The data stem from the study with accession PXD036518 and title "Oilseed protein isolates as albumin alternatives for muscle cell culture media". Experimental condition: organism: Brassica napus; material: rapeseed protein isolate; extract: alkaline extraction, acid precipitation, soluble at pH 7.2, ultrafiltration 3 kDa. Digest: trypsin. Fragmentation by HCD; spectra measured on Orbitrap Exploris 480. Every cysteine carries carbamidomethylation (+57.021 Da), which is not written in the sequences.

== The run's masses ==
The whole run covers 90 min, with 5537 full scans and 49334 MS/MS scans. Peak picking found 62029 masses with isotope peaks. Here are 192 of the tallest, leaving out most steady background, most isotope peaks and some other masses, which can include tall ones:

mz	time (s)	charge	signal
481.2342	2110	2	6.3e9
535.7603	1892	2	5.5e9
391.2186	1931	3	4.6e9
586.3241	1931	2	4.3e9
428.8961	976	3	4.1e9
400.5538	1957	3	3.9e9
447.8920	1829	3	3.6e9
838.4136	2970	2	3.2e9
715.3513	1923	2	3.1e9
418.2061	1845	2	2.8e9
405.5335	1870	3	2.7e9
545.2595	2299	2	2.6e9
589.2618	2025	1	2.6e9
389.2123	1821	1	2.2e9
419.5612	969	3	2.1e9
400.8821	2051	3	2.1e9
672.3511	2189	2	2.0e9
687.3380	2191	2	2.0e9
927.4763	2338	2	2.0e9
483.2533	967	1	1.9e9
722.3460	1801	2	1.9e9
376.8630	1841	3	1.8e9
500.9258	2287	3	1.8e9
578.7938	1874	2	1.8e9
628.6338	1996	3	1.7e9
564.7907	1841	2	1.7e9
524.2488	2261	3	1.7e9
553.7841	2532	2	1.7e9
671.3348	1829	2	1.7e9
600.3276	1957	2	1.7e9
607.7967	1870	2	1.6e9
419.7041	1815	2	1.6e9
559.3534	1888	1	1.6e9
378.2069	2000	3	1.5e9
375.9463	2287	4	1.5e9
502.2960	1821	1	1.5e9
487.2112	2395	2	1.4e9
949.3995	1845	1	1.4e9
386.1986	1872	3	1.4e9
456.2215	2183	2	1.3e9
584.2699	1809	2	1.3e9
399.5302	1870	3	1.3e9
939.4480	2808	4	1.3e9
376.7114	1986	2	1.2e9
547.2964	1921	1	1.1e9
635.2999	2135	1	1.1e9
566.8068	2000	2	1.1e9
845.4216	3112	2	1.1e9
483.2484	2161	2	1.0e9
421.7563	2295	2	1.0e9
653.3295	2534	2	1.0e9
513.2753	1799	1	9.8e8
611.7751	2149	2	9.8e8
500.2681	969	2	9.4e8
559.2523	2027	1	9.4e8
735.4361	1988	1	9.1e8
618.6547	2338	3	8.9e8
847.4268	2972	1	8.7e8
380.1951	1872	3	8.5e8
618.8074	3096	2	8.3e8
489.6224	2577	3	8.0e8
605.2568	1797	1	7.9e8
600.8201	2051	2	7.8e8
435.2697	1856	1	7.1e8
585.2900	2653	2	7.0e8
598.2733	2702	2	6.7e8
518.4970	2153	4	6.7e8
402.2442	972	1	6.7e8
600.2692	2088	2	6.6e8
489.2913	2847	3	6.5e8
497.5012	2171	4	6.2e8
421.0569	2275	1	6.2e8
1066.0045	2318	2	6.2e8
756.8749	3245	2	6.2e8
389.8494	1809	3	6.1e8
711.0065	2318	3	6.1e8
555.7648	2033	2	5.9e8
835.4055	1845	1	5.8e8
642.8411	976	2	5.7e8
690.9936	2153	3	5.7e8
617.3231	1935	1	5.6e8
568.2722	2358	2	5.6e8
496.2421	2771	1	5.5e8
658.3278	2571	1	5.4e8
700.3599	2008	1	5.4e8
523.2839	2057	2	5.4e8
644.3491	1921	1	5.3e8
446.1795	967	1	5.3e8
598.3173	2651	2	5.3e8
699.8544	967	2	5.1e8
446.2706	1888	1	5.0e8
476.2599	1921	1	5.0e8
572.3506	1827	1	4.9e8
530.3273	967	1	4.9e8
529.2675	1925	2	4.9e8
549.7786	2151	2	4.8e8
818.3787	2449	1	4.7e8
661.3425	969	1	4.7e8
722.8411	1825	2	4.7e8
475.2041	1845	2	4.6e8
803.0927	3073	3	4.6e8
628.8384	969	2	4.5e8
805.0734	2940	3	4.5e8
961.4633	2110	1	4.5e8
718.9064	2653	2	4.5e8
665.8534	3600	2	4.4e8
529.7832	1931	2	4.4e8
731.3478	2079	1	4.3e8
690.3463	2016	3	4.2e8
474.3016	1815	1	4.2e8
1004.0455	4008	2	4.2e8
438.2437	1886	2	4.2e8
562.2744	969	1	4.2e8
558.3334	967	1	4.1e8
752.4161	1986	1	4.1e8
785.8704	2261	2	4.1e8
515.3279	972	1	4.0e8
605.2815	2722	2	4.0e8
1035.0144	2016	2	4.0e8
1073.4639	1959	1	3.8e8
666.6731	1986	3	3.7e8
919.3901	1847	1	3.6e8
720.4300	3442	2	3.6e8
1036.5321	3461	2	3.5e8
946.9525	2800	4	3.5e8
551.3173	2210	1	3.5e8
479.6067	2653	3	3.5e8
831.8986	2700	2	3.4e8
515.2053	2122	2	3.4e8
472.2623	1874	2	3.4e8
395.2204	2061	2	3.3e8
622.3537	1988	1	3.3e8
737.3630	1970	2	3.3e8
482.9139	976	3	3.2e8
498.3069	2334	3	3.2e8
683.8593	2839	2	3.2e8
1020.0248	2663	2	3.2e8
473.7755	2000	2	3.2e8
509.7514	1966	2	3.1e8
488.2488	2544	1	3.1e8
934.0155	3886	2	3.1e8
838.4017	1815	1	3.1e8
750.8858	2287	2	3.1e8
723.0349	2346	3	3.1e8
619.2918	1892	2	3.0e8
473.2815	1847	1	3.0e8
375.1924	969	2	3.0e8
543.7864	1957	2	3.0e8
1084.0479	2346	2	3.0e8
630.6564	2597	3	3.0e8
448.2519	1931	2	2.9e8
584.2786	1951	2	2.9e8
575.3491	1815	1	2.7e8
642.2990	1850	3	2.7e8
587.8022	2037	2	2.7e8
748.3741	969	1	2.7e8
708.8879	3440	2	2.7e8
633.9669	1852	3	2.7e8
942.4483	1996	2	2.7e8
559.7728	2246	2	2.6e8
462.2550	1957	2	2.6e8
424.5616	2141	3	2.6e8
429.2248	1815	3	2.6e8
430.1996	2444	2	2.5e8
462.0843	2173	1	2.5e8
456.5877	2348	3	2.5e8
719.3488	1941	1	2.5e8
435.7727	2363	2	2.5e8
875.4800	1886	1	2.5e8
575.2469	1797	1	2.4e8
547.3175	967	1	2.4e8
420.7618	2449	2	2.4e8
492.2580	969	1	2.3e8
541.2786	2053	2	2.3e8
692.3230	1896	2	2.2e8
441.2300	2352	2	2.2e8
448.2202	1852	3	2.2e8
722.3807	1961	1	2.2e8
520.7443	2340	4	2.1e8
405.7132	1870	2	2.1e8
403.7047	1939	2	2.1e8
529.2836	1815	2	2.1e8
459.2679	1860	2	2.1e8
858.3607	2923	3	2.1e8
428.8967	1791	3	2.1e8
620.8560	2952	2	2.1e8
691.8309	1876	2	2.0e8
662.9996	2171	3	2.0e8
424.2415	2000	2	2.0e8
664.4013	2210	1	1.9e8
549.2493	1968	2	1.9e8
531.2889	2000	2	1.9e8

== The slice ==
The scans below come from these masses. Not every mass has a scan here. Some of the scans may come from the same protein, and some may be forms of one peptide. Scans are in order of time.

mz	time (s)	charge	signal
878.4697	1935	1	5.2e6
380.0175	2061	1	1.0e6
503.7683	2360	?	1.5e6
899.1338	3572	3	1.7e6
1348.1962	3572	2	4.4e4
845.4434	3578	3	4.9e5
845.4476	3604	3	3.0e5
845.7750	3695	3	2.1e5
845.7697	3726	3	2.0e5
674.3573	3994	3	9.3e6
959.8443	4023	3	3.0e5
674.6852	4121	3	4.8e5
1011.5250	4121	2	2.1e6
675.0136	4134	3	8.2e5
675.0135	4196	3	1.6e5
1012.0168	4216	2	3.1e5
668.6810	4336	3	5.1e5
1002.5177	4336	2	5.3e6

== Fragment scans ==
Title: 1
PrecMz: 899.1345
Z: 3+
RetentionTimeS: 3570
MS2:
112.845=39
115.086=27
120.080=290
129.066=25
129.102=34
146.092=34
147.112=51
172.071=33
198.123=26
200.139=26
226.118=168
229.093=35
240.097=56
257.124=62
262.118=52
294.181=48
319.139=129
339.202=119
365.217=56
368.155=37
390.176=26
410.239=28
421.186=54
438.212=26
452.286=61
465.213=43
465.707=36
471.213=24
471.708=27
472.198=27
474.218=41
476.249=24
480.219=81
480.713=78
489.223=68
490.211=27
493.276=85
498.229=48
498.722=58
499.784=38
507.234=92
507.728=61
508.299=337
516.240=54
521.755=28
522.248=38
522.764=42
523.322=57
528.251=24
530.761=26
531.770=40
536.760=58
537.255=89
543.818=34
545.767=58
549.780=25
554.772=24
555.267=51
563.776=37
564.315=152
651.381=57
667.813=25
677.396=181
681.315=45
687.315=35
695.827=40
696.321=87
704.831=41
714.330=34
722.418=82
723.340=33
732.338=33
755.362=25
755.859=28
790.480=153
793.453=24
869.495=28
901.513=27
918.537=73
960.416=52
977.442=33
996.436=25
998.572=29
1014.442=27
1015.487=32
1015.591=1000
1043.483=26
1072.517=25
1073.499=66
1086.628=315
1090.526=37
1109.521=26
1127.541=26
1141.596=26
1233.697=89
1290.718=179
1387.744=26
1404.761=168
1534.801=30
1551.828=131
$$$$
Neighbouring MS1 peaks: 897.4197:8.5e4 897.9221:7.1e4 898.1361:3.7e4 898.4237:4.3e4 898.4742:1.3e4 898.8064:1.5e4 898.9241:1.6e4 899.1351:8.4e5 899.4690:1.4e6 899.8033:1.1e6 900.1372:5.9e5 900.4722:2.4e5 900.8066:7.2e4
Rank 1: QQQK[Hex]QNNIFNGFAPQILAQAFK 90%
Source protein: Cruciferin CRU4 (CRU4, P33522)
Assignments: 120.080 Imm-F; 129.102 y1-H2O; 147.112 y1; 172.071 internal NG; 198.123 internal PQ-CO; 226.118 internal PQ; 229.093 internal NN; 240.097 b2-NH3; 257.124 b2; 262.118 internal FN; 294.181 y2; 319.139 internal FNG; 339.202 y6^2+; 365.217 y3; 368.155 b3-NH3; 390.176 internal NGFA; 410.239 internal APQI; 452.286 internal PQIL; 476.249 y4-NH3; 493.276 y4; 499.784 y9-NH3^2+; 507.234 b7-H2O^2+; 507.728 b7-NH3^2+; 508.299 y9^2+; 516.240 b7^2+; 523.322 internal PQILA; 543.818 y10^2+; 563.776 b8-H2O^2+; 564.315 y5; 651.381 internal PQILAQ; 677.396 y6; 723.340 b11-NH3^2+; 790.480 y7; 901.513 y8-NH3; 918.537 y8; 998.572 y9-NH3; 1014.442 b7-NH3; 1015.591 y9; 1086.628 y10; 1233.697 y11; 1290.718 y12; 1387.744 y13-NH3; 1404.761 y13; 1534.801 y14-NH3; 1551.828 y14

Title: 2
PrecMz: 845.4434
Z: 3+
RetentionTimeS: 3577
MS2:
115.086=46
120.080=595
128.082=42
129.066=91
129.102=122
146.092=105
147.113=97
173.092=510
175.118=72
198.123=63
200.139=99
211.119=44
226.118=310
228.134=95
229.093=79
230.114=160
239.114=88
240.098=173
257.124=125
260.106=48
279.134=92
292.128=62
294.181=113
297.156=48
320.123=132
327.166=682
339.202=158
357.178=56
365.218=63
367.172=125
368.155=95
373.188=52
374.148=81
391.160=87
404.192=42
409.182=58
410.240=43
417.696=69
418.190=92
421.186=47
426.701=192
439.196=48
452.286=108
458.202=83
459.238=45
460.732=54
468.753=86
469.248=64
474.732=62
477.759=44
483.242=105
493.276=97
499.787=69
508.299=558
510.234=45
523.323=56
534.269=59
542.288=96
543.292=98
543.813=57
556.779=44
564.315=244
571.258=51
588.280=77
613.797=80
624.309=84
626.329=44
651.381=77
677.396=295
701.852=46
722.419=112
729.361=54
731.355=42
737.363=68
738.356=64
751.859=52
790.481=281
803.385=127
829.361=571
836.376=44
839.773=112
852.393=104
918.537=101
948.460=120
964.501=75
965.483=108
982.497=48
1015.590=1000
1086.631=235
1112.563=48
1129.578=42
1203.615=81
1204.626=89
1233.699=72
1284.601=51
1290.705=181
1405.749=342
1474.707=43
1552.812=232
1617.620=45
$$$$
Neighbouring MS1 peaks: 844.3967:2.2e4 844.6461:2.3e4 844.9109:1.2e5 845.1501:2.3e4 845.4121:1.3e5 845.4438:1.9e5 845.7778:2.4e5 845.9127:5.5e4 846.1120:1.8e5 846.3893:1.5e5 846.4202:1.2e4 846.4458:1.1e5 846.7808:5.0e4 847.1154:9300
Compared with scan 1, the neutral mass is about 161.07 Da lighter. Shared peaks include scan 1's y7, y8, y9, y9^2+, y10, y10^2+, y11 and y12.
Rank 1: QQQKQNNIFN[Deamidated]GFAPQILAQAFK 99%
Source protein: Cruciferin CRU4 (CRU4, P33522)
Assignments: 120.080 Imm-F; 129.102 y1-H2O; 147.113 y1; 198.123 internal PQ-CO; 200.139 internal NI-CO; 226.118 internal PQ; 228.134 internal NI; 229.093 internal NN; 239.114 b2-H2O; 240.098 b2-NH3; 257.124 b2; 294.181 y2; 297.156 internal APQ; 320.123 internal FN[Deamidated]G; 339.202 y6^2+; 365.218 y3; 367.172 b3-H2O; 368.155 b3-NH3; 373.188 internal GFAP; 391.160 internal N[Deamidated]GFA; 410.240 internal APQI; 426.701 b7-NH3^2+; 452.286 internal PQIL; 483.242 b8-NH3^2+; 493.276 y4; 499.787 y9-NH3^2+; 508.299 y9^2+; 523.323 internal PQILA; 543.813 y10^2+; 556.779 b9-NH3^2+; 564.315 y5; 613.797 b10-H2O^2+; 624.309 b5-NH3; 651.381 internal PQILAQ; 677.396 y6; 737.363 b6-H2O; 738.356 b6-NH3; 751.859 b13-NH3^2+; 790.481 y7; 839.773 p-NH3^3+; 852.393 b7-NH3; 918.537 y8; 964.501 b8-H2O; 965.483 b8-NH3; 982.497 b8; 1015.590 y9; 1086.631 y10; 1129.578 b9; 1233.699 y11; 1284.601 b11-NH3; 1290.705 y12; 1405.749 y13; 1552.812 y14

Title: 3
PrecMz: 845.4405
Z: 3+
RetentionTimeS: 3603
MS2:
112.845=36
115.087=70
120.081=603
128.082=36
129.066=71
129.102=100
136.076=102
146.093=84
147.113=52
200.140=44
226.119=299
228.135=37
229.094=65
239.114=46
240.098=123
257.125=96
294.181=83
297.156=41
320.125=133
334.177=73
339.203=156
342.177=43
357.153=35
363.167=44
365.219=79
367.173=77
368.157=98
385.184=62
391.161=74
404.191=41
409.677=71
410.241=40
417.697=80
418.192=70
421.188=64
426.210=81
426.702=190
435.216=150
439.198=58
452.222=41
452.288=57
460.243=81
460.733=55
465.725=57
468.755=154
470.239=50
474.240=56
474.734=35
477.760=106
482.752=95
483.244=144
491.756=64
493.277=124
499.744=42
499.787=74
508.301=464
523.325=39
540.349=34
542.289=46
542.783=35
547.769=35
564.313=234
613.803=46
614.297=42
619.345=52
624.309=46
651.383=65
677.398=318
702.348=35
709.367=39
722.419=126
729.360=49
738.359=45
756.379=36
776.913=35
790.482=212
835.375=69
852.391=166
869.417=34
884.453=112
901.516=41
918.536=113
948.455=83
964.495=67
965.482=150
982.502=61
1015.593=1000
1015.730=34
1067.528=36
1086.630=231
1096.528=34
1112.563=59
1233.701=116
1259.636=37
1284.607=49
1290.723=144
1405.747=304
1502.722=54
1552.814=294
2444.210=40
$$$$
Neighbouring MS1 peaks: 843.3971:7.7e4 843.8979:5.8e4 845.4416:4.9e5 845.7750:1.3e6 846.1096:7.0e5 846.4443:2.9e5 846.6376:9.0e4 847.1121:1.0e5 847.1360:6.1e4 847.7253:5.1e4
The same precursor as scan 2 and at about the same time. Recurring here: that scan's y8, y9, y9^2+, y10, y11, y12, y13 and y14.
Rank 1: QQQKQNNIFN[Deamidated]GFAPQILAQAFK 90%
Source protein: Cruciferin CRU4 (CRU4, P33522)
Assignments: 120.081 Imm-F; 129.102 y1-H2O; 147.113 y1; 200.140 internal NI-CO; 226.119 internal PQ; 228.135 internal NI; 229.094 internal NN; 239.114 b2-H2O; 240.098 b2-NH3; 257.125 b2; 294.181 y2; 297.156 internal APQ; 320.125 internal FN[Deamidated]G; 339.203 y6^2+; 342.177 internal NNI; 357.153 internal QNN; 365.219 y3; 367.173 b3-H2O; 368.157 b3-NH3; 385.184 b3; 391.161 internal N[Deamidated]GFA; 410.241 internal APQI; 426.210 b7-H2O^2+; 426.702 b7-NH3^2+; 435.216 b7^2+; 452.288 internal PQIL; 470.239 internal QNNI; 482.752 b8-H2O^2+; 483.244 b8-NH3^2+; 491.756 b8^2+; 493.277 y4; 499.787 y9-NH3^2+; 508.301 y9^2+; 523.325 internal PQILA; 564.313 y5; 613.803 b10-H2O^2+; 614.297 b10-NH3^2+; 624.309 b5-NH3; 651.383 internal PQILAQ; 677.398 y6; 738.359 b6-NH3; 776.913 y14^2+; 790.482 y7; 852.391 b7-NH3; 869.417 b7; 901.516 y8-NH3; 918.536 y8; 964.495 b8-H2O; 965.482 b8-NH3; 982.502 b8; 1015.593 y9; 1086.630 y10; 1233.701 y11; 1284.607 b11-NH3; 1290.723 y12; 1405.747 y13; 1552.814 y14

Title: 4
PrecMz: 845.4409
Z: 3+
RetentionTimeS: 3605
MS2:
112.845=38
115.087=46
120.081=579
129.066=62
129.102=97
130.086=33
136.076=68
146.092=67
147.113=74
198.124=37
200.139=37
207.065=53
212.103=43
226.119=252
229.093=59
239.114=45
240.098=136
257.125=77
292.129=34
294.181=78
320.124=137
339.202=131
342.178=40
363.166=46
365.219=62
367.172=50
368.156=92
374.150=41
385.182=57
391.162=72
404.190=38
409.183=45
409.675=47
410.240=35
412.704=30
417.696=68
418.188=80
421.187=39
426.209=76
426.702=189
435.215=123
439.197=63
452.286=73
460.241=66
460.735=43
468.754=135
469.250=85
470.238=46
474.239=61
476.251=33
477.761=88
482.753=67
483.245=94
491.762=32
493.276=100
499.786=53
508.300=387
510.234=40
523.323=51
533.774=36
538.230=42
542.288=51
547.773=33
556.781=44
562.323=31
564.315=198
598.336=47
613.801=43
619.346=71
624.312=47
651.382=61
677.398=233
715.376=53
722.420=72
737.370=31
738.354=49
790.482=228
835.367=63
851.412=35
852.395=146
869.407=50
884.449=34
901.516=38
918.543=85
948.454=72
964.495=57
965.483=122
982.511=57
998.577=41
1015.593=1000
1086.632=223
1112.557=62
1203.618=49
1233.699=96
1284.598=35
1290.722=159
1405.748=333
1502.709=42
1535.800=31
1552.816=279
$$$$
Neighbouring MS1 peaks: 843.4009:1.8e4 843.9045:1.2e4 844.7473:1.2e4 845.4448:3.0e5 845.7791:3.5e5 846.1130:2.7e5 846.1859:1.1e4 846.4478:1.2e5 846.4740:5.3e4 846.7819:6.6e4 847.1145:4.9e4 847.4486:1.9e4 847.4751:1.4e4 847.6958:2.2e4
Same precursor as scan 3 and at about the same time. The peaks in common include that scan's y8, y9, y9^2+, y10, y11, y12, y13 and y14.
Rank 1: QQQKQNNIFN[Deamidated]GFAPQILAQAFK 99%
Source protein: Cruciferin CRU4 (CRU4, P33522)
Assignments: 120.081 Imm-F; 129.102 y1-H2O; 130.086 y1-NH3; 147.113 y1; 198.124 internal PQ-CO; 226.119 internal PQ; 229.093 internal NN; 239.114 b2-H2O; 240.098 b2-NH3; 257.125 b2; 294.181 y2; 320.124 internal FN[Deamidated]G; 339.202 y6^2+; 342.178 internal NNI; 365.219 y3; 367.172 b3-H2O; 368.156 b3-NH3; 385.182 b3; 391.162 internal N[Deamidated]GFA; 410.240 internal APQI; 426.209 b7-H2O^2+; 426.702 b7-NH3^2+; 435.215 b7^2+; 452.286 internal PQIL; 470.238 internal QNNI; 476.251 y4-NH3; 482.753 b8-H2O^2+; 483.245 b8-NH3^2+; 491.762 b8^2+; 493.276 y4; 499.786 y9-NH3^2+; 508.300 y9^2+; 523.323 internal PQILA; 556.781 b9-NH3^2+; 564.315 y5; 613.801 b10-H2O^2+; 624.312 b5-NH3; 651.382 internal PQILAQ; 677.398 y6; 737.370 b6-H2O; 738.354 b6-NH3; 790.482 y7; 851.412 b7-H2O; 852.395 b7-NH3; 901.516 y8-NH3; 918.543 y8; 964.495 b8-H2O; 965.483 b8-NH3; 982.511 b8; 1015.593 y9; 1086.632 y10; 1112.557 b9-NH3; 1233.699 y11; 1284.598 b11-NH3; 1290.722 y12; 1405.748 y13; 1502.709 b13-NH3; 1535.800 y14-NH3; 1552.816 y14

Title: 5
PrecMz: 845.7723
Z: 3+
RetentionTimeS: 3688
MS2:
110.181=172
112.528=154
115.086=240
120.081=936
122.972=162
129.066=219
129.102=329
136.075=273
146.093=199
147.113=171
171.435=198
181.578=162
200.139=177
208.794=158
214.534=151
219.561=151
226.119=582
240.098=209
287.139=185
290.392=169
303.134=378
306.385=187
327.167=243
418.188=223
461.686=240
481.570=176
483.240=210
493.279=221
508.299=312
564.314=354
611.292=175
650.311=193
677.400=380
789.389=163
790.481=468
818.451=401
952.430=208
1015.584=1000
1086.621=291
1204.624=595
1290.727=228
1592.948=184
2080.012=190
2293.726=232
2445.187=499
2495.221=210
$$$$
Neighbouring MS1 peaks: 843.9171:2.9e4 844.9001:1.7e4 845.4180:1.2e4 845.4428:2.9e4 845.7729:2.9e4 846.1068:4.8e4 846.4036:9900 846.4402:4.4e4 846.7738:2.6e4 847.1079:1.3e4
Rank 1: QQQKQN[Deamidated]NIFN[Deamidated]GFAPQILAQAFK 20%; or QQQKQNN[Deamidated]IFN[Deamidated]GFAPQILAQAFK 20%; or QQQ[Deamidated]KQNNIFN[Deamidated]GFAPQILAQAFK 10%; or QQQKQ[Deamidated]NNIFN[Deamidated]GFAPQILAQAFK 10%
These differ only in where the modification sits.
Source protein: Cruciferin CRU4 (CRU4, P33522), if the peptide is right
Assignments under the best match: 120.081 Imm-F; 129.102 y1-H2O; 147.113 y1; 240.098 b2-NH3; 483.240 b8-H2O^2+; 493.279 y4; 508.299 y9^2+; 564.314 y5; 677.400 y6; 790.481 y7; 1015.584 y9; 1086.621 y10; 1290.727 y12

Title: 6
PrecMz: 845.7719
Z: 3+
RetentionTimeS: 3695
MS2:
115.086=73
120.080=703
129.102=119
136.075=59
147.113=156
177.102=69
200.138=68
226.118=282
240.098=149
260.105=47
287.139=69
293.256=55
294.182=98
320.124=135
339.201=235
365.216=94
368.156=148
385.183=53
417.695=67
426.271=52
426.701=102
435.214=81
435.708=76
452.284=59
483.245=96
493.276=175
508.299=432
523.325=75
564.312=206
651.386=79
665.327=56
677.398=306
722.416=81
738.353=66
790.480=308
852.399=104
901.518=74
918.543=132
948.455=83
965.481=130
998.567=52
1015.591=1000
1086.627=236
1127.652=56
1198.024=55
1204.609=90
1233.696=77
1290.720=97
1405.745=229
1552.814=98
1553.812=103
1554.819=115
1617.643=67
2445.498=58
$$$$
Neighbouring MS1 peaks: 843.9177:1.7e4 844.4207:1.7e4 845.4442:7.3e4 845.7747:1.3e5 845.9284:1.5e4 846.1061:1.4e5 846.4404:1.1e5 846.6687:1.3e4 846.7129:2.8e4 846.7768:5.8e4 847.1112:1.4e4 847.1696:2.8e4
Rank 1: QQQKQNNIFN[Deamidated]GFAPQILAQAFK with an M+1 precursor 45%; or QQQKQNN[Deamidated]IFN[Deamidated]GFAPQILAQAFK 20%; or QQQKQN[Deamidated]NIFN[Deamidated]GFAPQILAQAFK 15%
Source protein: Cruciferin CRU4 (CRU4, P33522), if the peptide is right
Assignments under the best match: 120.080 Imm-F; 129.102 y1-H2O; 147.113 y1; 226.118 internal PQ; 240.098 b2-NH3; 294.182 y2; 320.124 internal FN[Deamidated]G; 339.201 y6^2+; 365.216 y3; 368.156 b3-NH3; 385.183 b3; 426.271 internal QILA; 426.701 b7-NH3^2+; 435.214 b7^2+; 452.284 internal PQIL; 483.245 b8-NH3^2+; 493.276 y4; 508.299 y9^2+; 523.325 internal PQILA; 564.312 y5; 651.386 internal PQILAQ; 677.398 y6; 738.353 b6-NH3; 790.480 y7; 852.399 b7-NH3; 901.518 y8-NH3; 918.543 y8; 965.481 b8-NH3; 998.567 y9-NH3; 1015.591 y9; 1086.627 y10; 1233.696 y11; 1290.720 y12; 1405.745 y13; 1552.814 y14; 1553.812 y14 M+1; 1554.819 y14 M+2

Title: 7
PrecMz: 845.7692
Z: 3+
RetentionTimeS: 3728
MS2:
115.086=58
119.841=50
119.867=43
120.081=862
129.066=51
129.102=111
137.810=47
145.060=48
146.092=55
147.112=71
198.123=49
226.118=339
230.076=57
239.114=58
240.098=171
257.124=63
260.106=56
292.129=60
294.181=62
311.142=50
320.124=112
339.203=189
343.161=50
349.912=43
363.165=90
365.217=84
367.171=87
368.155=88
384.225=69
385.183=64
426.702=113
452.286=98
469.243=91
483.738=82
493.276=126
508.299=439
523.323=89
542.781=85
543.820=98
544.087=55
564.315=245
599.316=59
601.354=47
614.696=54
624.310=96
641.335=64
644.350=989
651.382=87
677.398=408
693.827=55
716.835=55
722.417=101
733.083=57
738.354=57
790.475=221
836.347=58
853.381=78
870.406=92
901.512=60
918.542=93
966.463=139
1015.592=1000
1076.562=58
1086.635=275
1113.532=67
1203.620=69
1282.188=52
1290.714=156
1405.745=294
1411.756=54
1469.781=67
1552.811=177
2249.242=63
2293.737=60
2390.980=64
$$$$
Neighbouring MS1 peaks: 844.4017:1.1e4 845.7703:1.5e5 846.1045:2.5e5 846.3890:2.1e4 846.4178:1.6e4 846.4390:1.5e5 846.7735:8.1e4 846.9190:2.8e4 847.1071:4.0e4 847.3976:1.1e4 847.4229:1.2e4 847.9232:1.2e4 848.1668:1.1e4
Against scan 2, the neutral mass is about 0.98 Da heavier. The peaks in common include scan 2's y8, y9, y9^2+, y10, y10^2+, y12, y13 and y14.
Rank 1: QQQKQN[Deamidated]NIFN[Deamidated]GFAPQILAQAFK 50%; or QQQKQNN[Deamidated]IFN[Deamidated]GFAPQILAQAFK 45%
These differ only in where the modification sits.
Source protein: Cruciferin CRU4 (CRU4, P33522)
Assignments under the best match: 120.081 Imm-F; 129.102 y1-H2O; 147.112 y1; 198.123 internal PQ-CO; 226.118 internal PQ; 230.076 internal N[Deamidated]N; 239.114 b2-H2O; 240.098 b2-NH3; 257.124 b2; 294.181 y2; 320.124 internal FN[Deamidated]G; 339.203 y6^2+; 343.161 internal N[Deamidated]NI; 365.217 y3; 367.171 b3-H2O; 368.155 b3-NH3; 384.225 internal LAQA; 385.183 b3; 426.702 b7-H2O^2+; 452.286 internal PQIL; 483.738 b8-NH3^2+; 493.276 y4; 508.299 y9^2+; 523.323 internal PQILA; 543.820 y10^2+; 564.315 y5; 624.310 b5-NH3; 641.335 b5; 651.382 internal PQILAQ; 677.398 y6; 738.354 b6-H2O; 790.475 y7; 853.381 b7-NH3; 870.406 b7; 901.512 y8-NH3; 918.542 y8; 966.463 b8-NH3; 1015.592 y9; 1086.635 y10; 1113.532 b9-NH3; 1290.714 y12; 1405.745 y13; 1552.811 y14

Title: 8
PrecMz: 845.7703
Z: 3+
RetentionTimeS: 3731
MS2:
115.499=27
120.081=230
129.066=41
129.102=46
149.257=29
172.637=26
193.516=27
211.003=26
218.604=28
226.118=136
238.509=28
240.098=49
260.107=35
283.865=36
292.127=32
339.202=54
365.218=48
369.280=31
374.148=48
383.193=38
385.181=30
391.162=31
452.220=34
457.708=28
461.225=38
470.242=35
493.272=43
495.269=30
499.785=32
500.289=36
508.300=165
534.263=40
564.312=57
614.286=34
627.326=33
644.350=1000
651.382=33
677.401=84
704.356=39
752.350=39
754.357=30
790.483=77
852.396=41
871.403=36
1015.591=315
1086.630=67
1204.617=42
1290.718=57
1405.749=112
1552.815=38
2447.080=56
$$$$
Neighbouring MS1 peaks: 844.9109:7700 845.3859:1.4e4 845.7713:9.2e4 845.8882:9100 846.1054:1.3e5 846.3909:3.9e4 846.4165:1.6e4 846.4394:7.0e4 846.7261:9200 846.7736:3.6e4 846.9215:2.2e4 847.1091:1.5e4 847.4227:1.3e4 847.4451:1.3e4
Rank 1: QQQKQNN[Deamidated]IFN[Deamidated]GFAPQILAQAFK 40%; or QQQKQN[Deamidated]NIFN[Deamidated]GFAPQILAQAFK 35%; or QQQKQNNIFN[Deamidated]GFAPQILAQAFK with an M+1 precursor 10%; or QQQKQ[Deamidated]NNIFN[Deamidated]GFAPQILAQAFK 10%
Source protein: Cruciferin CRU4 (CRU4, P33522)
Assignments under the best match: 120.081 Imm-F; 129.102 y1-H2O; 226.118 internal PQ; 240.098 b2-NH3; 339.202 y6^2+; 365.218 y3; 385.181 b3; 391.162 internal N[Deamidated]GFA; 493.272 y4; 495.269 b4-H2O; 499.785 y9-NH3^2+; 500.289 y9-NH3^2+ M+1; 508.300 y9^2+; 564.312 y5; 614.286 b10-H2O^2+; 651.382 internal PQILAQ; 677.401 y6; 752.350 b13-NH3^2+; 790.483 y7; 852.396 b7-H2O; 1015.591 y9; 1086.630 y10; 1290.718 y12; 1405.749 y13; 1552.815 y14

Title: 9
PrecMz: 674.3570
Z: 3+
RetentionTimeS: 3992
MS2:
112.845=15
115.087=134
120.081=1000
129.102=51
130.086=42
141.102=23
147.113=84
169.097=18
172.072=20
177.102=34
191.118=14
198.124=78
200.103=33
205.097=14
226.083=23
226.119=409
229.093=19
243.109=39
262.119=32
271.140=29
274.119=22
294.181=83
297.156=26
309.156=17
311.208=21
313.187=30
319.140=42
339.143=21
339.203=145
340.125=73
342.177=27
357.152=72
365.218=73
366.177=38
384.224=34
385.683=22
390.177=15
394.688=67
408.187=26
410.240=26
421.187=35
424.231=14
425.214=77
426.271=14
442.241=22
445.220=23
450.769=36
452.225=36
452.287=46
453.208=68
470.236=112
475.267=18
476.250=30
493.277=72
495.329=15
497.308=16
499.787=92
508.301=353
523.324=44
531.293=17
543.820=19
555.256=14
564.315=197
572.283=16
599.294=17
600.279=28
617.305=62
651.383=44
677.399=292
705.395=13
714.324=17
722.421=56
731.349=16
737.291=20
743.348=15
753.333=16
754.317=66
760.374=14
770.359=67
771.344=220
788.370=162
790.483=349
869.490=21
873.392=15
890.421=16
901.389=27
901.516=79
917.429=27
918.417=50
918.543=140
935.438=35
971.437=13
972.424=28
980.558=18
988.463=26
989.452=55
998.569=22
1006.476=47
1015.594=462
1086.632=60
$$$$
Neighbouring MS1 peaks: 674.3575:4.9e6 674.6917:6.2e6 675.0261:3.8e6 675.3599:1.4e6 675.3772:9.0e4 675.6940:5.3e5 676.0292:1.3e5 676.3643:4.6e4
Compared with scan 3, this peptide measures about 513.25 Da lighter. The peaks in common include scan 3's y5, y6, y6^2+, y7, y8, y9, y9^2+ and y10.
Rank 1: QNNIFNGFAPQILAQAFK 99%
Source protein: Cruciferin CRU4 (CRU4, P33522)
Assignments: 120.081 Imm-F; 129.102 y1-H2O; 130.086 y1-NH3; 141.102 internal AP-CO; 147.113 y1; 169.097 internal AP; 172.072 internal NG; 177.102 internal GF-CO; 198.124 internal PQ-CO; 200.103 internal AQ; 205.097 internal GF; 226.083 b2-NH3; 226.119 internal PQ; 229.093 internal NN; 243.109 b2; 262.119 internal FN; 271.140 internal AQA; 294.181 y2; 297.156 internal APQ; 313.187 internal LAQ; 319.140 internal FNG; 339.143 b3-H2O; 339.203 y6^2+; 340.125 b3-NH3; 342.177 internal NNI; 357.152 b3; 365.218 y3; 384.224 internal LAQA; 390.177 internal NGFA; 410.240 internal APQI; 426.271 internal QILA; 442.241 a4; 452.225 b4-H2O; 452.287 internal PQIL; 453.208 b4-NH3; 470.236 b4; 475.267 y4-H2O; 476.250 y4-NH3; 493.277 y4; 499.787 y9-NH3^2+; 508.301 y9^2+; 523.324 internal PQILA; 543.820 y10^2+; 564.315 y5; 599.294 b5-H2O; 600.279 b5-NH3; 617.305 b5; 651.383 internal PQILAQ; 677.399 y6; 714.324 b6-NH3; 731.349 b6; 760.374 a7; 770.359 b7-H2O; 771.344 b7-NH3; 788.370 b7; 790.483 y7; 901.516 y8-NH3; 917.429 b8-H2O; 918.417 b8-NH3; 918.543 y8; 935.438 b8; 988.463 b9-H2O; 989.452 b9-NH3; 998.569 y9-NH3; 1006.476 b9; 1015.594 y9; 1086.632 y10

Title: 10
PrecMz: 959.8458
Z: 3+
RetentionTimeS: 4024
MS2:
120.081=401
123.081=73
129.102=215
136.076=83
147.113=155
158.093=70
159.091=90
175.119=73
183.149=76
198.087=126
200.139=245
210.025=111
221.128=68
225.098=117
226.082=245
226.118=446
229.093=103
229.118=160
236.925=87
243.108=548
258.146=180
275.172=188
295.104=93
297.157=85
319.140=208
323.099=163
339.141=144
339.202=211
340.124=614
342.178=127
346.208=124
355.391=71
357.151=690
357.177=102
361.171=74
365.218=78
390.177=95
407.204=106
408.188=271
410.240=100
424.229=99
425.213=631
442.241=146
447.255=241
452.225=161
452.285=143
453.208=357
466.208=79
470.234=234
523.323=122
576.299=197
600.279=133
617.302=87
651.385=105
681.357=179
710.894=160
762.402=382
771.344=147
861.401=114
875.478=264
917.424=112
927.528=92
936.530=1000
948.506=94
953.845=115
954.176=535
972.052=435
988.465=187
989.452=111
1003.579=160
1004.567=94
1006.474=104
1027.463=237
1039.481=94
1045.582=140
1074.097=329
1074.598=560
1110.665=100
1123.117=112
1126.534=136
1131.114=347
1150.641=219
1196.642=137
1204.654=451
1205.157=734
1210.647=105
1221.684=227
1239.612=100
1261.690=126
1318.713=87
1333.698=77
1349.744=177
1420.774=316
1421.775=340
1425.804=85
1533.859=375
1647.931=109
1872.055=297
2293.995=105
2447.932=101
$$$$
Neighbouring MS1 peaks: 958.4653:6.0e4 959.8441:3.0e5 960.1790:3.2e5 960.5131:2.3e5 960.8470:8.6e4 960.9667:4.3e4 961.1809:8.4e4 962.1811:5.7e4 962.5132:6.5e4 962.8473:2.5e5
Compared with scan 9, this peptide measures about 856.47 Da heavier. The peaks in common include that scan's b2, b3, b4, b5, b9 and y1. Shifted by that mass: that scan's y2 to 1150.641 (y10 here), y3 to 1221.684 (y11 here), y4 to 1349.744 (y12 here), y5 to 1420.774 (y13 here), y6 to 1533.859 (y14 here).
Rank 1: QNNIFNGFAPQILAQAFKISVETAQK 99%
Source protein: Cruciferin CRU4 (CRU4, P33522)
Assignments: 120.081 Imm-F; 129.102 y1-H2O; 147.113 y1; 225.098 b2-H2O; 226.082 b2-NH3; 226.118 internal PQ; 229.093 internal NN; 229.118 internal VE; 243.108 b2; 258.146 y2-NH3; 275.172 y2; 297.157 internal APQ; 319.140 internal FNG; 339.141 b3-H2O; 339.202 internal PQI; 340.124 b3-NH3; 342.178 internal NNI; 346.208 y3; 357.151 b3; 390.177 internal NGFA; 410.240 internal APQI; 442.241 a4; 447.255 y4; 452.225 b4-H2O; 452.285 internal PQIL; 453.208 b4-NH3; 466.208 internal FNGF; 470.234 b4; 523.323 internal PQILA; 576.299 y5; 600.279 b5-NH3; 617.302 b5; 651.385 internal PQILAQ; 710.894 y13^2+; 762.402 y7; 771.344 b7-NH3; 875.478 y8; 917.424 b8-H2O; 927.528 y17-H2O^2+; 936.530 y17^2+; 953.845 p-H2O^3+; 954.176 p-NH3^3+; 972.052 y18^2+; 988.465 b9-H2O; 989.452 b9-NH3; 1003.579 y9; 1006.474 b9; 1045.582 y19^2+; 1074.097 y20^2+; 1074.598 y20^2+ M+1; 1131.114 y21^2+; 1150.641 y10; 1204.654 y22^2+; 1205.157 y22^2+ M+1; 1221.684 y11; 1349.744 y12; 1420.774 y13; 1421.775 y13 M+1; 1533.859 y14; 1872.055 y17

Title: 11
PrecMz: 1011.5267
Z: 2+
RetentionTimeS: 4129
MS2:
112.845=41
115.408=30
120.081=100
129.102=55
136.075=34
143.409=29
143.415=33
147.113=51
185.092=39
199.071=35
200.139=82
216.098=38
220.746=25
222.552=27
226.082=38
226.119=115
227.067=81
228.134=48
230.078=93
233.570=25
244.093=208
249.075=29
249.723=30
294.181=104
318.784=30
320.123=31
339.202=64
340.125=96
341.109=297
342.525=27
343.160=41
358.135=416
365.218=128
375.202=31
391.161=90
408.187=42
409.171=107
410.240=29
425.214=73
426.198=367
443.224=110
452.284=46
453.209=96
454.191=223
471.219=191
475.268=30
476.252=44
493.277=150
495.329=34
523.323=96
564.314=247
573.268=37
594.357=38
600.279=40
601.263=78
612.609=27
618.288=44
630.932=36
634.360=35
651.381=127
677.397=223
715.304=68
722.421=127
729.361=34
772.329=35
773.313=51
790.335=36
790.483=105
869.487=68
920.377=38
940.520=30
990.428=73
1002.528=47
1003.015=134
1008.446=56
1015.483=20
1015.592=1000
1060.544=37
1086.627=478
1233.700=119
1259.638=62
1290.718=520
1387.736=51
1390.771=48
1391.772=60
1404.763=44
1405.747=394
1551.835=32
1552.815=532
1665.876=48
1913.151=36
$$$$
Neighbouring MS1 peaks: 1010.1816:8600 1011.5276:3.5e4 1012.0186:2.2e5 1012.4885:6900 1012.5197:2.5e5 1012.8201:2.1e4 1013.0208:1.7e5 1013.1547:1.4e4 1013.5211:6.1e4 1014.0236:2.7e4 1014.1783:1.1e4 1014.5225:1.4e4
Against scan 9, the neutral mass is about 0.99 Da heavier. The peaks in common include scan 9's y2, y3, y4, y5, y6, y7, y9 and y10. Moved by the same mass: that scan's b2 to 244.093, b3 to 358.135, b4 to 471.219, b5 to 618.288.
Rank 1: QN[Deamidated]NIFNGFAPQILAQAFK 95%
Source protein: Cruciferin CRU4 (CRU4, P33522)
Assignments: 120.081 Imm-F; 129.102 y1-H2O; 147.113 y1; 200.139 internal NI-CO; 216.098 a2; 226.082 b2-H2O; 226.119 internal PQ; 227.067 b2-NH3; 228.134 internal NI; 230.078 internal N[Deamidated]N; 244.093 b2; 294.181 y2; 339.202 internal PQI; 340.125 b3-H2O; 341.109 b3-NH3; 343.160 internal N[Deamidated]NI; 358.135 b3; 365.218 y3; 375.202 internal NIF; 410.240 internal APQI; 443.224 a4; 452.284 internal PQIL; 453.209 b4-H2O; 454.191 b4-NH3; 471.219 b4; 475.268 y4-H2O; 476.252 y4-NH3; 493.277 y4; 523.323 internal PQILA; 564.314 y5; 600.279 b5-H2O; 601.263 b5-NH3; 618.288 b5; 651.381 internal PQILAQ; 677.397 y6; 715.304 b6-NH3; 772.329 b7-NH3; 790.483 y7; 990.428 b9-NH3; 1002.528 p-H2O^2+; 1003.015 p-NH3^2+; 1015.592 y9; 1086.627 y10; 1233.700 y11; 1290.718 y12; 1387.736 y13-NH3; 1404.763 y13; 1551.835 y14

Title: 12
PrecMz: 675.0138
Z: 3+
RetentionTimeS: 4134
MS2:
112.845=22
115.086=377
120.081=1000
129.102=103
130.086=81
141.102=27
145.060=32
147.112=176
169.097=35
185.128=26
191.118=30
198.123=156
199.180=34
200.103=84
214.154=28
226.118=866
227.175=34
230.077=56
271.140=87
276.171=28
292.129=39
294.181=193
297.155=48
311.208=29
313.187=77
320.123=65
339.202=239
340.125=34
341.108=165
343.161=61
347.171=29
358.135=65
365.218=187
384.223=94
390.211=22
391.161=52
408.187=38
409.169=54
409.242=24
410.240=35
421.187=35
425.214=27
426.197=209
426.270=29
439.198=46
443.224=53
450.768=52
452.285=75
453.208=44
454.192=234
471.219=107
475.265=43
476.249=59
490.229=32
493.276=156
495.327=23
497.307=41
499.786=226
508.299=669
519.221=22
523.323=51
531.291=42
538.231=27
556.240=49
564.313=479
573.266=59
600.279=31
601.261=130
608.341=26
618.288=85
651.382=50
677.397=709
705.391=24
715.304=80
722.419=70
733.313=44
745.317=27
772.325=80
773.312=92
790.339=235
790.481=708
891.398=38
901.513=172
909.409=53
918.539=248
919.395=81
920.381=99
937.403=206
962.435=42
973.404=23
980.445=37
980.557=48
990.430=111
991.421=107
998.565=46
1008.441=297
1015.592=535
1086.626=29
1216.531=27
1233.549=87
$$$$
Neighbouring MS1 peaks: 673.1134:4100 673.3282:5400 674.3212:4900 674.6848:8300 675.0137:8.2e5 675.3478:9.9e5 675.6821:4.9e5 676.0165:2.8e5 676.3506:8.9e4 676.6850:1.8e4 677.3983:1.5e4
Relative to scan 11, this peptide measures about 0.98 Da heavier. Recurring here: that scan's y2, y3, y4, y5, y6, y7, y9 and y10.
Rank 1: QN[Deamidated]NIFN[Deamidated]GFAPQILAQAFK 55%; or QNN[Deamidated]IFN[Deamidated]GFAPQILAQAFK 40%
These differ only in where the modification sits.
Source protein: Cruciferin CRU4 (CRU4, P33522)
Assignments under the best match: 120.081 Imm-F; 129.102 y1-H2O; 130.086 y1-NH3; 141.102 internal AP-CO; 147.112 y1; 169.097 internal AP; 185.128 internal LA; 198.123 internal PQ-CO; 199.180 internal IL-CO; 200.103 internal AQ; 226.118 internal PQ; 227.175 internal IL; 230.077 internal N[Deamidated]N; 271.140 internal AQA; 276.171 y2-H2O; 294.181 y2; 297.155 internal APQ; 313.187 internal LAQ; 320.123 internal FN[Deamidated]G; 339.202 y6^2+; 340.125 b3-H2O; 341.108 b3-NH3; 343.161 internal N[Deamidated]NI; 347.171 internal QAF; 358.135 b3; 365.218 y3; 384.223 internal LAQA; 391.161 internal N[Deamidated]GFA; 410.240 internal APQI; 426.270 internal QILA; 443.224 a4; 452.285 internal PQIL; 453.208 b4-H2O; 454.192 b4-NH3; 471.219 b4; 475.265 y4-H2O; 476.249 y4-NH3; 490.229 internal N[Deamidated]NIF; 493.276 y4; 499.786 y9-NH3^2+; 508.299 y9^2+; 523.323 internal PQILA; 564.313 y5; 600.279 b5-H2O; 601.261 b5-NH3; 618.288 b5; 651.382 internal PQILAQ; 677.397 y6; 715.304 b6-H2O; 733.313 b6; 772.325 b7-H2O; 773.312 b7-NH3; 790.339 b7; 790.481 y7; 901.513 y8-NH3; 909.409 a8; 918.539 y8; 919.395 b8-H2O; 920.381 b8-NH3; 937.403 b8; 980.445 a9; 990.430 b9-H2O; 991.421 b9-NH3; 998.565 y9-NH3; 1008.441 b9; 1015.592 y9; 1086.626 y10; 1216.531 b11-NH3; 1233.549 b11

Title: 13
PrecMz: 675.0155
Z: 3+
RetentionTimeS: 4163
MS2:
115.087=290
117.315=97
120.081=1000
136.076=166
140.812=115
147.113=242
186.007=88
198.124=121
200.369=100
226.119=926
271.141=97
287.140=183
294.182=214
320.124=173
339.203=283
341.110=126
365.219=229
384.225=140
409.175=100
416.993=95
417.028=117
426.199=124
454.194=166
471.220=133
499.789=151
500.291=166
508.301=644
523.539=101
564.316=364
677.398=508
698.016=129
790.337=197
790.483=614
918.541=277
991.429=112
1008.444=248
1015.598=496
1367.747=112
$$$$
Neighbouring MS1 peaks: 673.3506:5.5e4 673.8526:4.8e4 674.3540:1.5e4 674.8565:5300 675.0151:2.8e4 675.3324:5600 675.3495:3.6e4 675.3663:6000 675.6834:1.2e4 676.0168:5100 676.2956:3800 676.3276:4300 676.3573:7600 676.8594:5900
Relative to scan 11, the neutral mass is about 0.99 Da heavier. Shared peaks include that scan's b4, y1, y2, y3, y5, y6, y7 and y9.
Rank 1: QN[Deamidated]NIFN[Deamidated]GFAPQILAQAFK 60%; or QNN[Deamidated]IFN[Deamidated]GFAPQILAQAFK 40%
These differ only in where the modification sits.
Source protein: Cruciferin CRU4 (CRU4, P33522)
Assignments under the best match: 120.081 Imm-F; 147.113 y1; 198.124 internal PQ-CO; 226.119 internal PQ; 271.141 internal AQA; 294.182 y2; 320.124 internal FN[Deamidated]G; 339.203 y6^2+; 341.110 b3-NH3; 365.219 y3; 384.225 internal LAQA; 454.194 b4-NH3; 471.220 b4; 499.789 y9-NH3^2+; 500.291 y9-NH3^2+ M+1; 508.301 y9^2+; 564.316 y5; 677.398 y6; 790.337 b7; 790.483 y7; 918.541 y8; 1008.444 b9; 1015.598 y9

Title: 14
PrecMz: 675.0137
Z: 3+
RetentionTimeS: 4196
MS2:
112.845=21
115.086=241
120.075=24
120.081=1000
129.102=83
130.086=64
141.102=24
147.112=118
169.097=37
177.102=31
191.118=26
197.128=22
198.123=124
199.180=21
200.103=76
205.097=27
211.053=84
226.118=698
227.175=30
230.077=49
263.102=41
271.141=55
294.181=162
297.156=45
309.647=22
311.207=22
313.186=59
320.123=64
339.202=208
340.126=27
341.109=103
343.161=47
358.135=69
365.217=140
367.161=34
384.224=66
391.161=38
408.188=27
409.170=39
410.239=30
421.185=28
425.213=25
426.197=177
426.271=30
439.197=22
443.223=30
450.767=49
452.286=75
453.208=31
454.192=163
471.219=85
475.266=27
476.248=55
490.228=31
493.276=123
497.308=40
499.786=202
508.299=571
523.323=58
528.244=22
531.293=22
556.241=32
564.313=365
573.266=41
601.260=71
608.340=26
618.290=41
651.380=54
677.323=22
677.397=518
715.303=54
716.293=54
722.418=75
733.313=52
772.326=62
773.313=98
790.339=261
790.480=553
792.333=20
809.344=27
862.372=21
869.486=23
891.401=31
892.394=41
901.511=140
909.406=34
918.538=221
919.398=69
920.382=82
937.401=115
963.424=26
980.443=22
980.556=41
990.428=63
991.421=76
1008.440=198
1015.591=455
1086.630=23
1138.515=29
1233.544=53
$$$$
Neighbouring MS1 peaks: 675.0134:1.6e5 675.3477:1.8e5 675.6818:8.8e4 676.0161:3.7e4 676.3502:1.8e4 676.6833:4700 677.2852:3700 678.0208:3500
Relative to scan 11, this peptide measures about 0.98 Da heavier. The peaks in common include that scan's y2, y3, y4, y5, y6, y7, y9 and y10.
Rank 1: QN[Deamidated]NIFN[Deamidated]GFAPQILAQAFK 60%; or QNN[Deamidated]IFN[Deamidated]GFAPQILAQAFK 40%
These differ only in where the modification sits.
Source protein: Cruciferin CRU4 (CRU4, P33522)
Assignments under the best match: 120.081 Imm-F; 129.102 y1-H2O; 130.086 y1-NH3; 141.102 internal AP-CO; 147.112 y1; 169.097 internal AP; 177.102 internal GF-CO; 198.123 internal PQ-CO; 199.180 internal IL-CO; 200.103 internal AQ; 205.097 internal GF; 226.118 internal PQ; 227.175 internal IL; 230.077 internal N[Deamidated]N; 263.102 internal FN[Deamidated]; 271.141 internal AQA; 294.181 y2; 297.156 internal APQ; 313.186 internal LAQ; 320.123 internal FN[Deamidated]G; 339.202 y6^2+; 340.126 b3-H2O; 341.109 b3-NH3; 343.161 internal N[Deamidated]NI; 358.135 b3; 365.217 y3; 384.224 internal LAQA; 391.161 internal N[Deamidated]GFA; 410.239 internal APQI; 426.271 internal QILA; 443.223 a4; 452.286 internal PQIL; 453.208 b4-H2O; 454.192 b4-NH3; 471.219 b4; 475.266 y4-H2O; 476.248 y4-NH3; 490.228 internal N[Deamidated]NIF; 493.276 y4; 499.786 y9-NH3^2+; 508.299 y9^2+; 523.323 internal PQILA; 564.313 y5; 601.260 b5-NH3; 618.290 b5; 651.380 internal PQILAQ; 677.397 y6; 715.303 b6-H2O; 716.293 b6-NH3; 733.313 b6; 772.326 b7-H2O; 773.313 b7-NH3; 790.339 b7; 790.480 y7; 901.511 y8-NH3; 909.406 a8; 918.538 y8; 919.398 b8-H2O; 920.382 b8-NH3; 937.401 b8; 980.443 a9; 990.428 b9-H2O; 991.421 b9-NH3; 1008.440 b9; 1015.591 y9; 1086.630 y10; 1233.544 b11

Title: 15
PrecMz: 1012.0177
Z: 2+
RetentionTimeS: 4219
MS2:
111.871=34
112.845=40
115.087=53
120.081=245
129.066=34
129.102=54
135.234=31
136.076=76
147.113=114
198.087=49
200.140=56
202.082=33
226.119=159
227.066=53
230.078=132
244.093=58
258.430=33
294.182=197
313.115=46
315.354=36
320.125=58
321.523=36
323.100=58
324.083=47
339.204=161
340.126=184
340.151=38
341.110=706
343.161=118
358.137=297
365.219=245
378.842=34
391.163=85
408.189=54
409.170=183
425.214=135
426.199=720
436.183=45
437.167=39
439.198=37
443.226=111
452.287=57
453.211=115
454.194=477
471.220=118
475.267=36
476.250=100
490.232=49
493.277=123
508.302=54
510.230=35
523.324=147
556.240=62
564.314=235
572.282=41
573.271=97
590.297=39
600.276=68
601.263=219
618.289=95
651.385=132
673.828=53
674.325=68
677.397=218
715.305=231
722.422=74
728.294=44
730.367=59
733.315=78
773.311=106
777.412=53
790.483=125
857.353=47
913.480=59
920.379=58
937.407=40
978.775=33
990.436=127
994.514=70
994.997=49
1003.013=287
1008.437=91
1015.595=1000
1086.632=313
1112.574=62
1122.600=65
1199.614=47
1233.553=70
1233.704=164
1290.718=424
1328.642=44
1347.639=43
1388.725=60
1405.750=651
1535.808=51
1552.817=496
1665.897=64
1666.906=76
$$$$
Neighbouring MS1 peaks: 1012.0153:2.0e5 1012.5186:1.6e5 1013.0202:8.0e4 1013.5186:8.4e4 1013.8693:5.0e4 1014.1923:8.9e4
Relative to scan 11, this peptide measures about 0.98 Da heavier. The peaks in common include that scan's y4, y5, y6, y7, y9, y10, y11 and y12. Shifted by that mass: that scan's y13 to 1405.750, y14 to 1552.817.
Rank 1: QN[Deamidated]NIFN[Deamidated]GFAPQILAQAFK 99%
Source protein: Cruciferin CRU4 (CRU4, P33522)
Assignments: 120.081 Imm-F; 129.102 y1-H2O; 147.113 y1; 202.082 internal N[Deamidated]N-CO; 226.119 internal PQ; 227.066 b2-NH3; 230.078 internal N[Deamidated]N; 244.093 b2; 294.182 y2; 320.125 internal FN[Deamidated]G; 339.204 internal PQI; 340.126 b3-H2O; 341.110 b3-NH3; 343.161 internal N[Deamidated]NI; 358.137 b3; 365.219 y3; 391.163 internal N[Deamidated]GFA; 443.226 a4; 452.287 internal PQIL; 453.211 b4-H2O; 454.194 b4-NH3; 471.220 b4; 475.267 y4-H2O; 476.250 y4-NH3; 490.232 internal N[Deamidated]NIF; 493.277 y4; 508.302 y9^2+; 523.324 internal PQILA; 564.314 y5; 590.297 a5; 600.276 b5-H2O; 601.263 b5-NH3; 618.289 b5; 651.385 internal PQILAQ; 677.397 y6; 715.305 b6-H2O; 733.315 b6; 773.311 b7-NH3; 790.483 y7; 920.379 b8-NH3; 937.407 b8; 990.436 b9-H2O; 1003.013 p-H2O^2+; 1008.437 b9; 1015.595 y9; 1086.632 y10; 1233.553 b11; 1233.704 y11; 1290.718 y12; 1388.725 y13-NH3; 1405.750 y13; 1552.817 y14; 1665.897 y15; 1666.906 y15 M+1

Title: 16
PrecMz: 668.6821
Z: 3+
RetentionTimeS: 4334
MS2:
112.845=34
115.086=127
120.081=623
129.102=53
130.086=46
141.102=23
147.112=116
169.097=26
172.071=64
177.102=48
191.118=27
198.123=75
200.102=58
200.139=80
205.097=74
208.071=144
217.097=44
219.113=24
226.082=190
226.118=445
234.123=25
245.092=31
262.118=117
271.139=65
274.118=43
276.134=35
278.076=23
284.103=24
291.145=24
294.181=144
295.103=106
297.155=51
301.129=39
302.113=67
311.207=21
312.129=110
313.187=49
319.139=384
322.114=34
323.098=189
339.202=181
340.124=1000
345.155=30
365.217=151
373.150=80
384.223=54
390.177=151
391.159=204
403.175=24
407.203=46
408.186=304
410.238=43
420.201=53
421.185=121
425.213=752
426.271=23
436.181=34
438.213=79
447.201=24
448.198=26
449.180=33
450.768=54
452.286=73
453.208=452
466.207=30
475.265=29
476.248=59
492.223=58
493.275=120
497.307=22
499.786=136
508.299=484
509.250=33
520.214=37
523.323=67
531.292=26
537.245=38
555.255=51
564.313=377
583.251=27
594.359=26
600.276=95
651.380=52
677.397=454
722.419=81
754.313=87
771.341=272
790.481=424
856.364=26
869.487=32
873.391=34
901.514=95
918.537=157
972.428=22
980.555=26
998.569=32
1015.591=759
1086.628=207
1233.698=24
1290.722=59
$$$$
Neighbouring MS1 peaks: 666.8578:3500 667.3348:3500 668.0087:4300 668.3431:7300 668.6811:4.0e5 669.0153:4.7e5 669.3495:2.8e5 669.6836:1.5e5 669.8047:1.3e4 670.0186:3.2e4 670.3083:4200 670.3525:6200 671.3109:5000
Against scan 9, this peptide measures about 17.02 Da lighter. Shared peaks include that scan's y5, y6, y6^2+, y7, y8, y9, y9^2+ and y10. Moved by the same mass: scan 9's b2 to 226.082, b3 to 340.124, b4 to 453.208, b5 to 600.276, b7 to 771.341.
Rank 1: [Gln->pyro-Glu]-QNNIFNGFAPQILAQAFK 99%
Source protein: Cruciferin CRU4 (CRU4, P33522)
Assignments: 120.081 Imm-F; 129.102 y1-H2O; 130.086 y1-NH3; 141.102 internal AP-CO; 147.112 y1; 169.097 internal AP; 172.071 internal NG; 177.102 internal GF-CO; 191.118 internal FA-CO; 198.123 internal PQ-CO; 200.102 internal AQ; 205.097 internal GF; 208.071 b2-H2O; 219.113 internal FA; 226.082 b2; 226.118 internal PQ; 234.123 internal FN-CO; 262.118 internal FN; 271.139 internal AQA; 276.134 internal GFA; 294.181 y2; 297.155 internal APQ; 312.129 a3; 313.187 internal LAQ; 319.139 internal FNG; 322.114 b3-H2O; 323.098 b3-NH3; 339.202 y6^2+; 340.124 b3; 365.217 y3; 384.223 internal LAQA; 390.177 internal NGFA; 410.238 internal APQI; 425.213 a4; 426.271 internal QILA; 436.181 b4-NH3; 452.286 internal PQIL; 453.208 b4; 466.207 internal FNGF; 475.265 y4-H2O; 476.248 y4-NH3; 493.275 y4; 499.786 y9-NH3^2+; 508.299 y9^2+; 523.323 internal PQILA; 564.313 y5; 583.251 b5-NH3; 600.276 b5; 651.380 internal PQILAQ; 677.397 y6; 754.313 b7-NH3; 771.341 b7; 790.481 y7; 901.514 y8-NH3; 918.537 y8; 998.569 y9-NH3; 1015.591 y9; 1086.628 y10; 1233.698 y11; 1290.722 y12

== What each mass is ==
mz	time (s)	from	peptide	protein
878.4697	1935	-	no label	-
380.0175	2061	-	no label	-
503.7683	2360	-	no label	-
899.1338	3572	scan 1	QQQK[Hex]QNNIFNGFAPQILAQAFK	CRU4
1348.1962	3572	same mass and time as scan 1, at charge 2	QQQK[Hex]QNNIFNGFAPQILAQAFK	CRU4
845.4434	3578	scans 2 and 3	QQQKQNNIFN[Deamidated]GFAPQILAQAFK	CRU4
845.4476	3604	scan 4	QQQKQNNIFN[Deamidated]GFAPQILAQAFK	CRU4
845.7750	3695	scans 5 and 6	QQQKQNNIFN[Deamidated]GFAPQILAQAFK with an M+1 precursor (only a guess)	CRU4, if the peptide is right
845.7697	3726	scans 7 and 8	QQQKQN[Deamidated]NIFN[Deamidated]GFAPQILAQAFK (site uncertain)	CRU4
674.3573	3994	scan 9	QNNIFNGFAPQILAQAFK	CRU4
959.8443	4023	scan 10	QNNIFNGFAPQILAQAFKISVETAQK	CRU4
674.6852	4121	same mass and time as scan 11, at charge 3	QN[Deamidated]NIFNGFAPQILAQAFK	CRU4
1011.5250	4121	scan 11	QN[Deamidated]NIFNGFAPQILAQAFK	CRU4
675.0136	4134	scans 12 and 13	QN[Deamidated]NIFN[Deamidated]GFAPQILAQAFK (site uncertain)	CRU4
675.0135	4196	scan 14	QN[Deamidated]NIFN[Deamidated]GFAPQILAQAFK (site uncertain)	CRU4
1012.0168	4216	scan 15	QN[Deamidated]NIFN[Deamidated]GFAPQILAQAFK	CRU4
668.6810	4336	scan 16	[Gln->pyro-Glu]-QNNIFNGFAPQILAQAFK	CRU4
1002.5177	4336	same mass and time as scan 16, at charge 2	[Gln->pyro-Glu]-QNNIFNGFAPQILAQAFK	CRU4

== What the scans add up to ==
- Scans 1, 2, 3, 4, 7, 8, 9, 10, 11, 12, 13, 14, 15 and 16: 3 peptides of Cruciferin CRU4 (CRU4, P33522). These scans cover residues 208-237 of its 465 residues. Scans 5 and 6 may belong here too.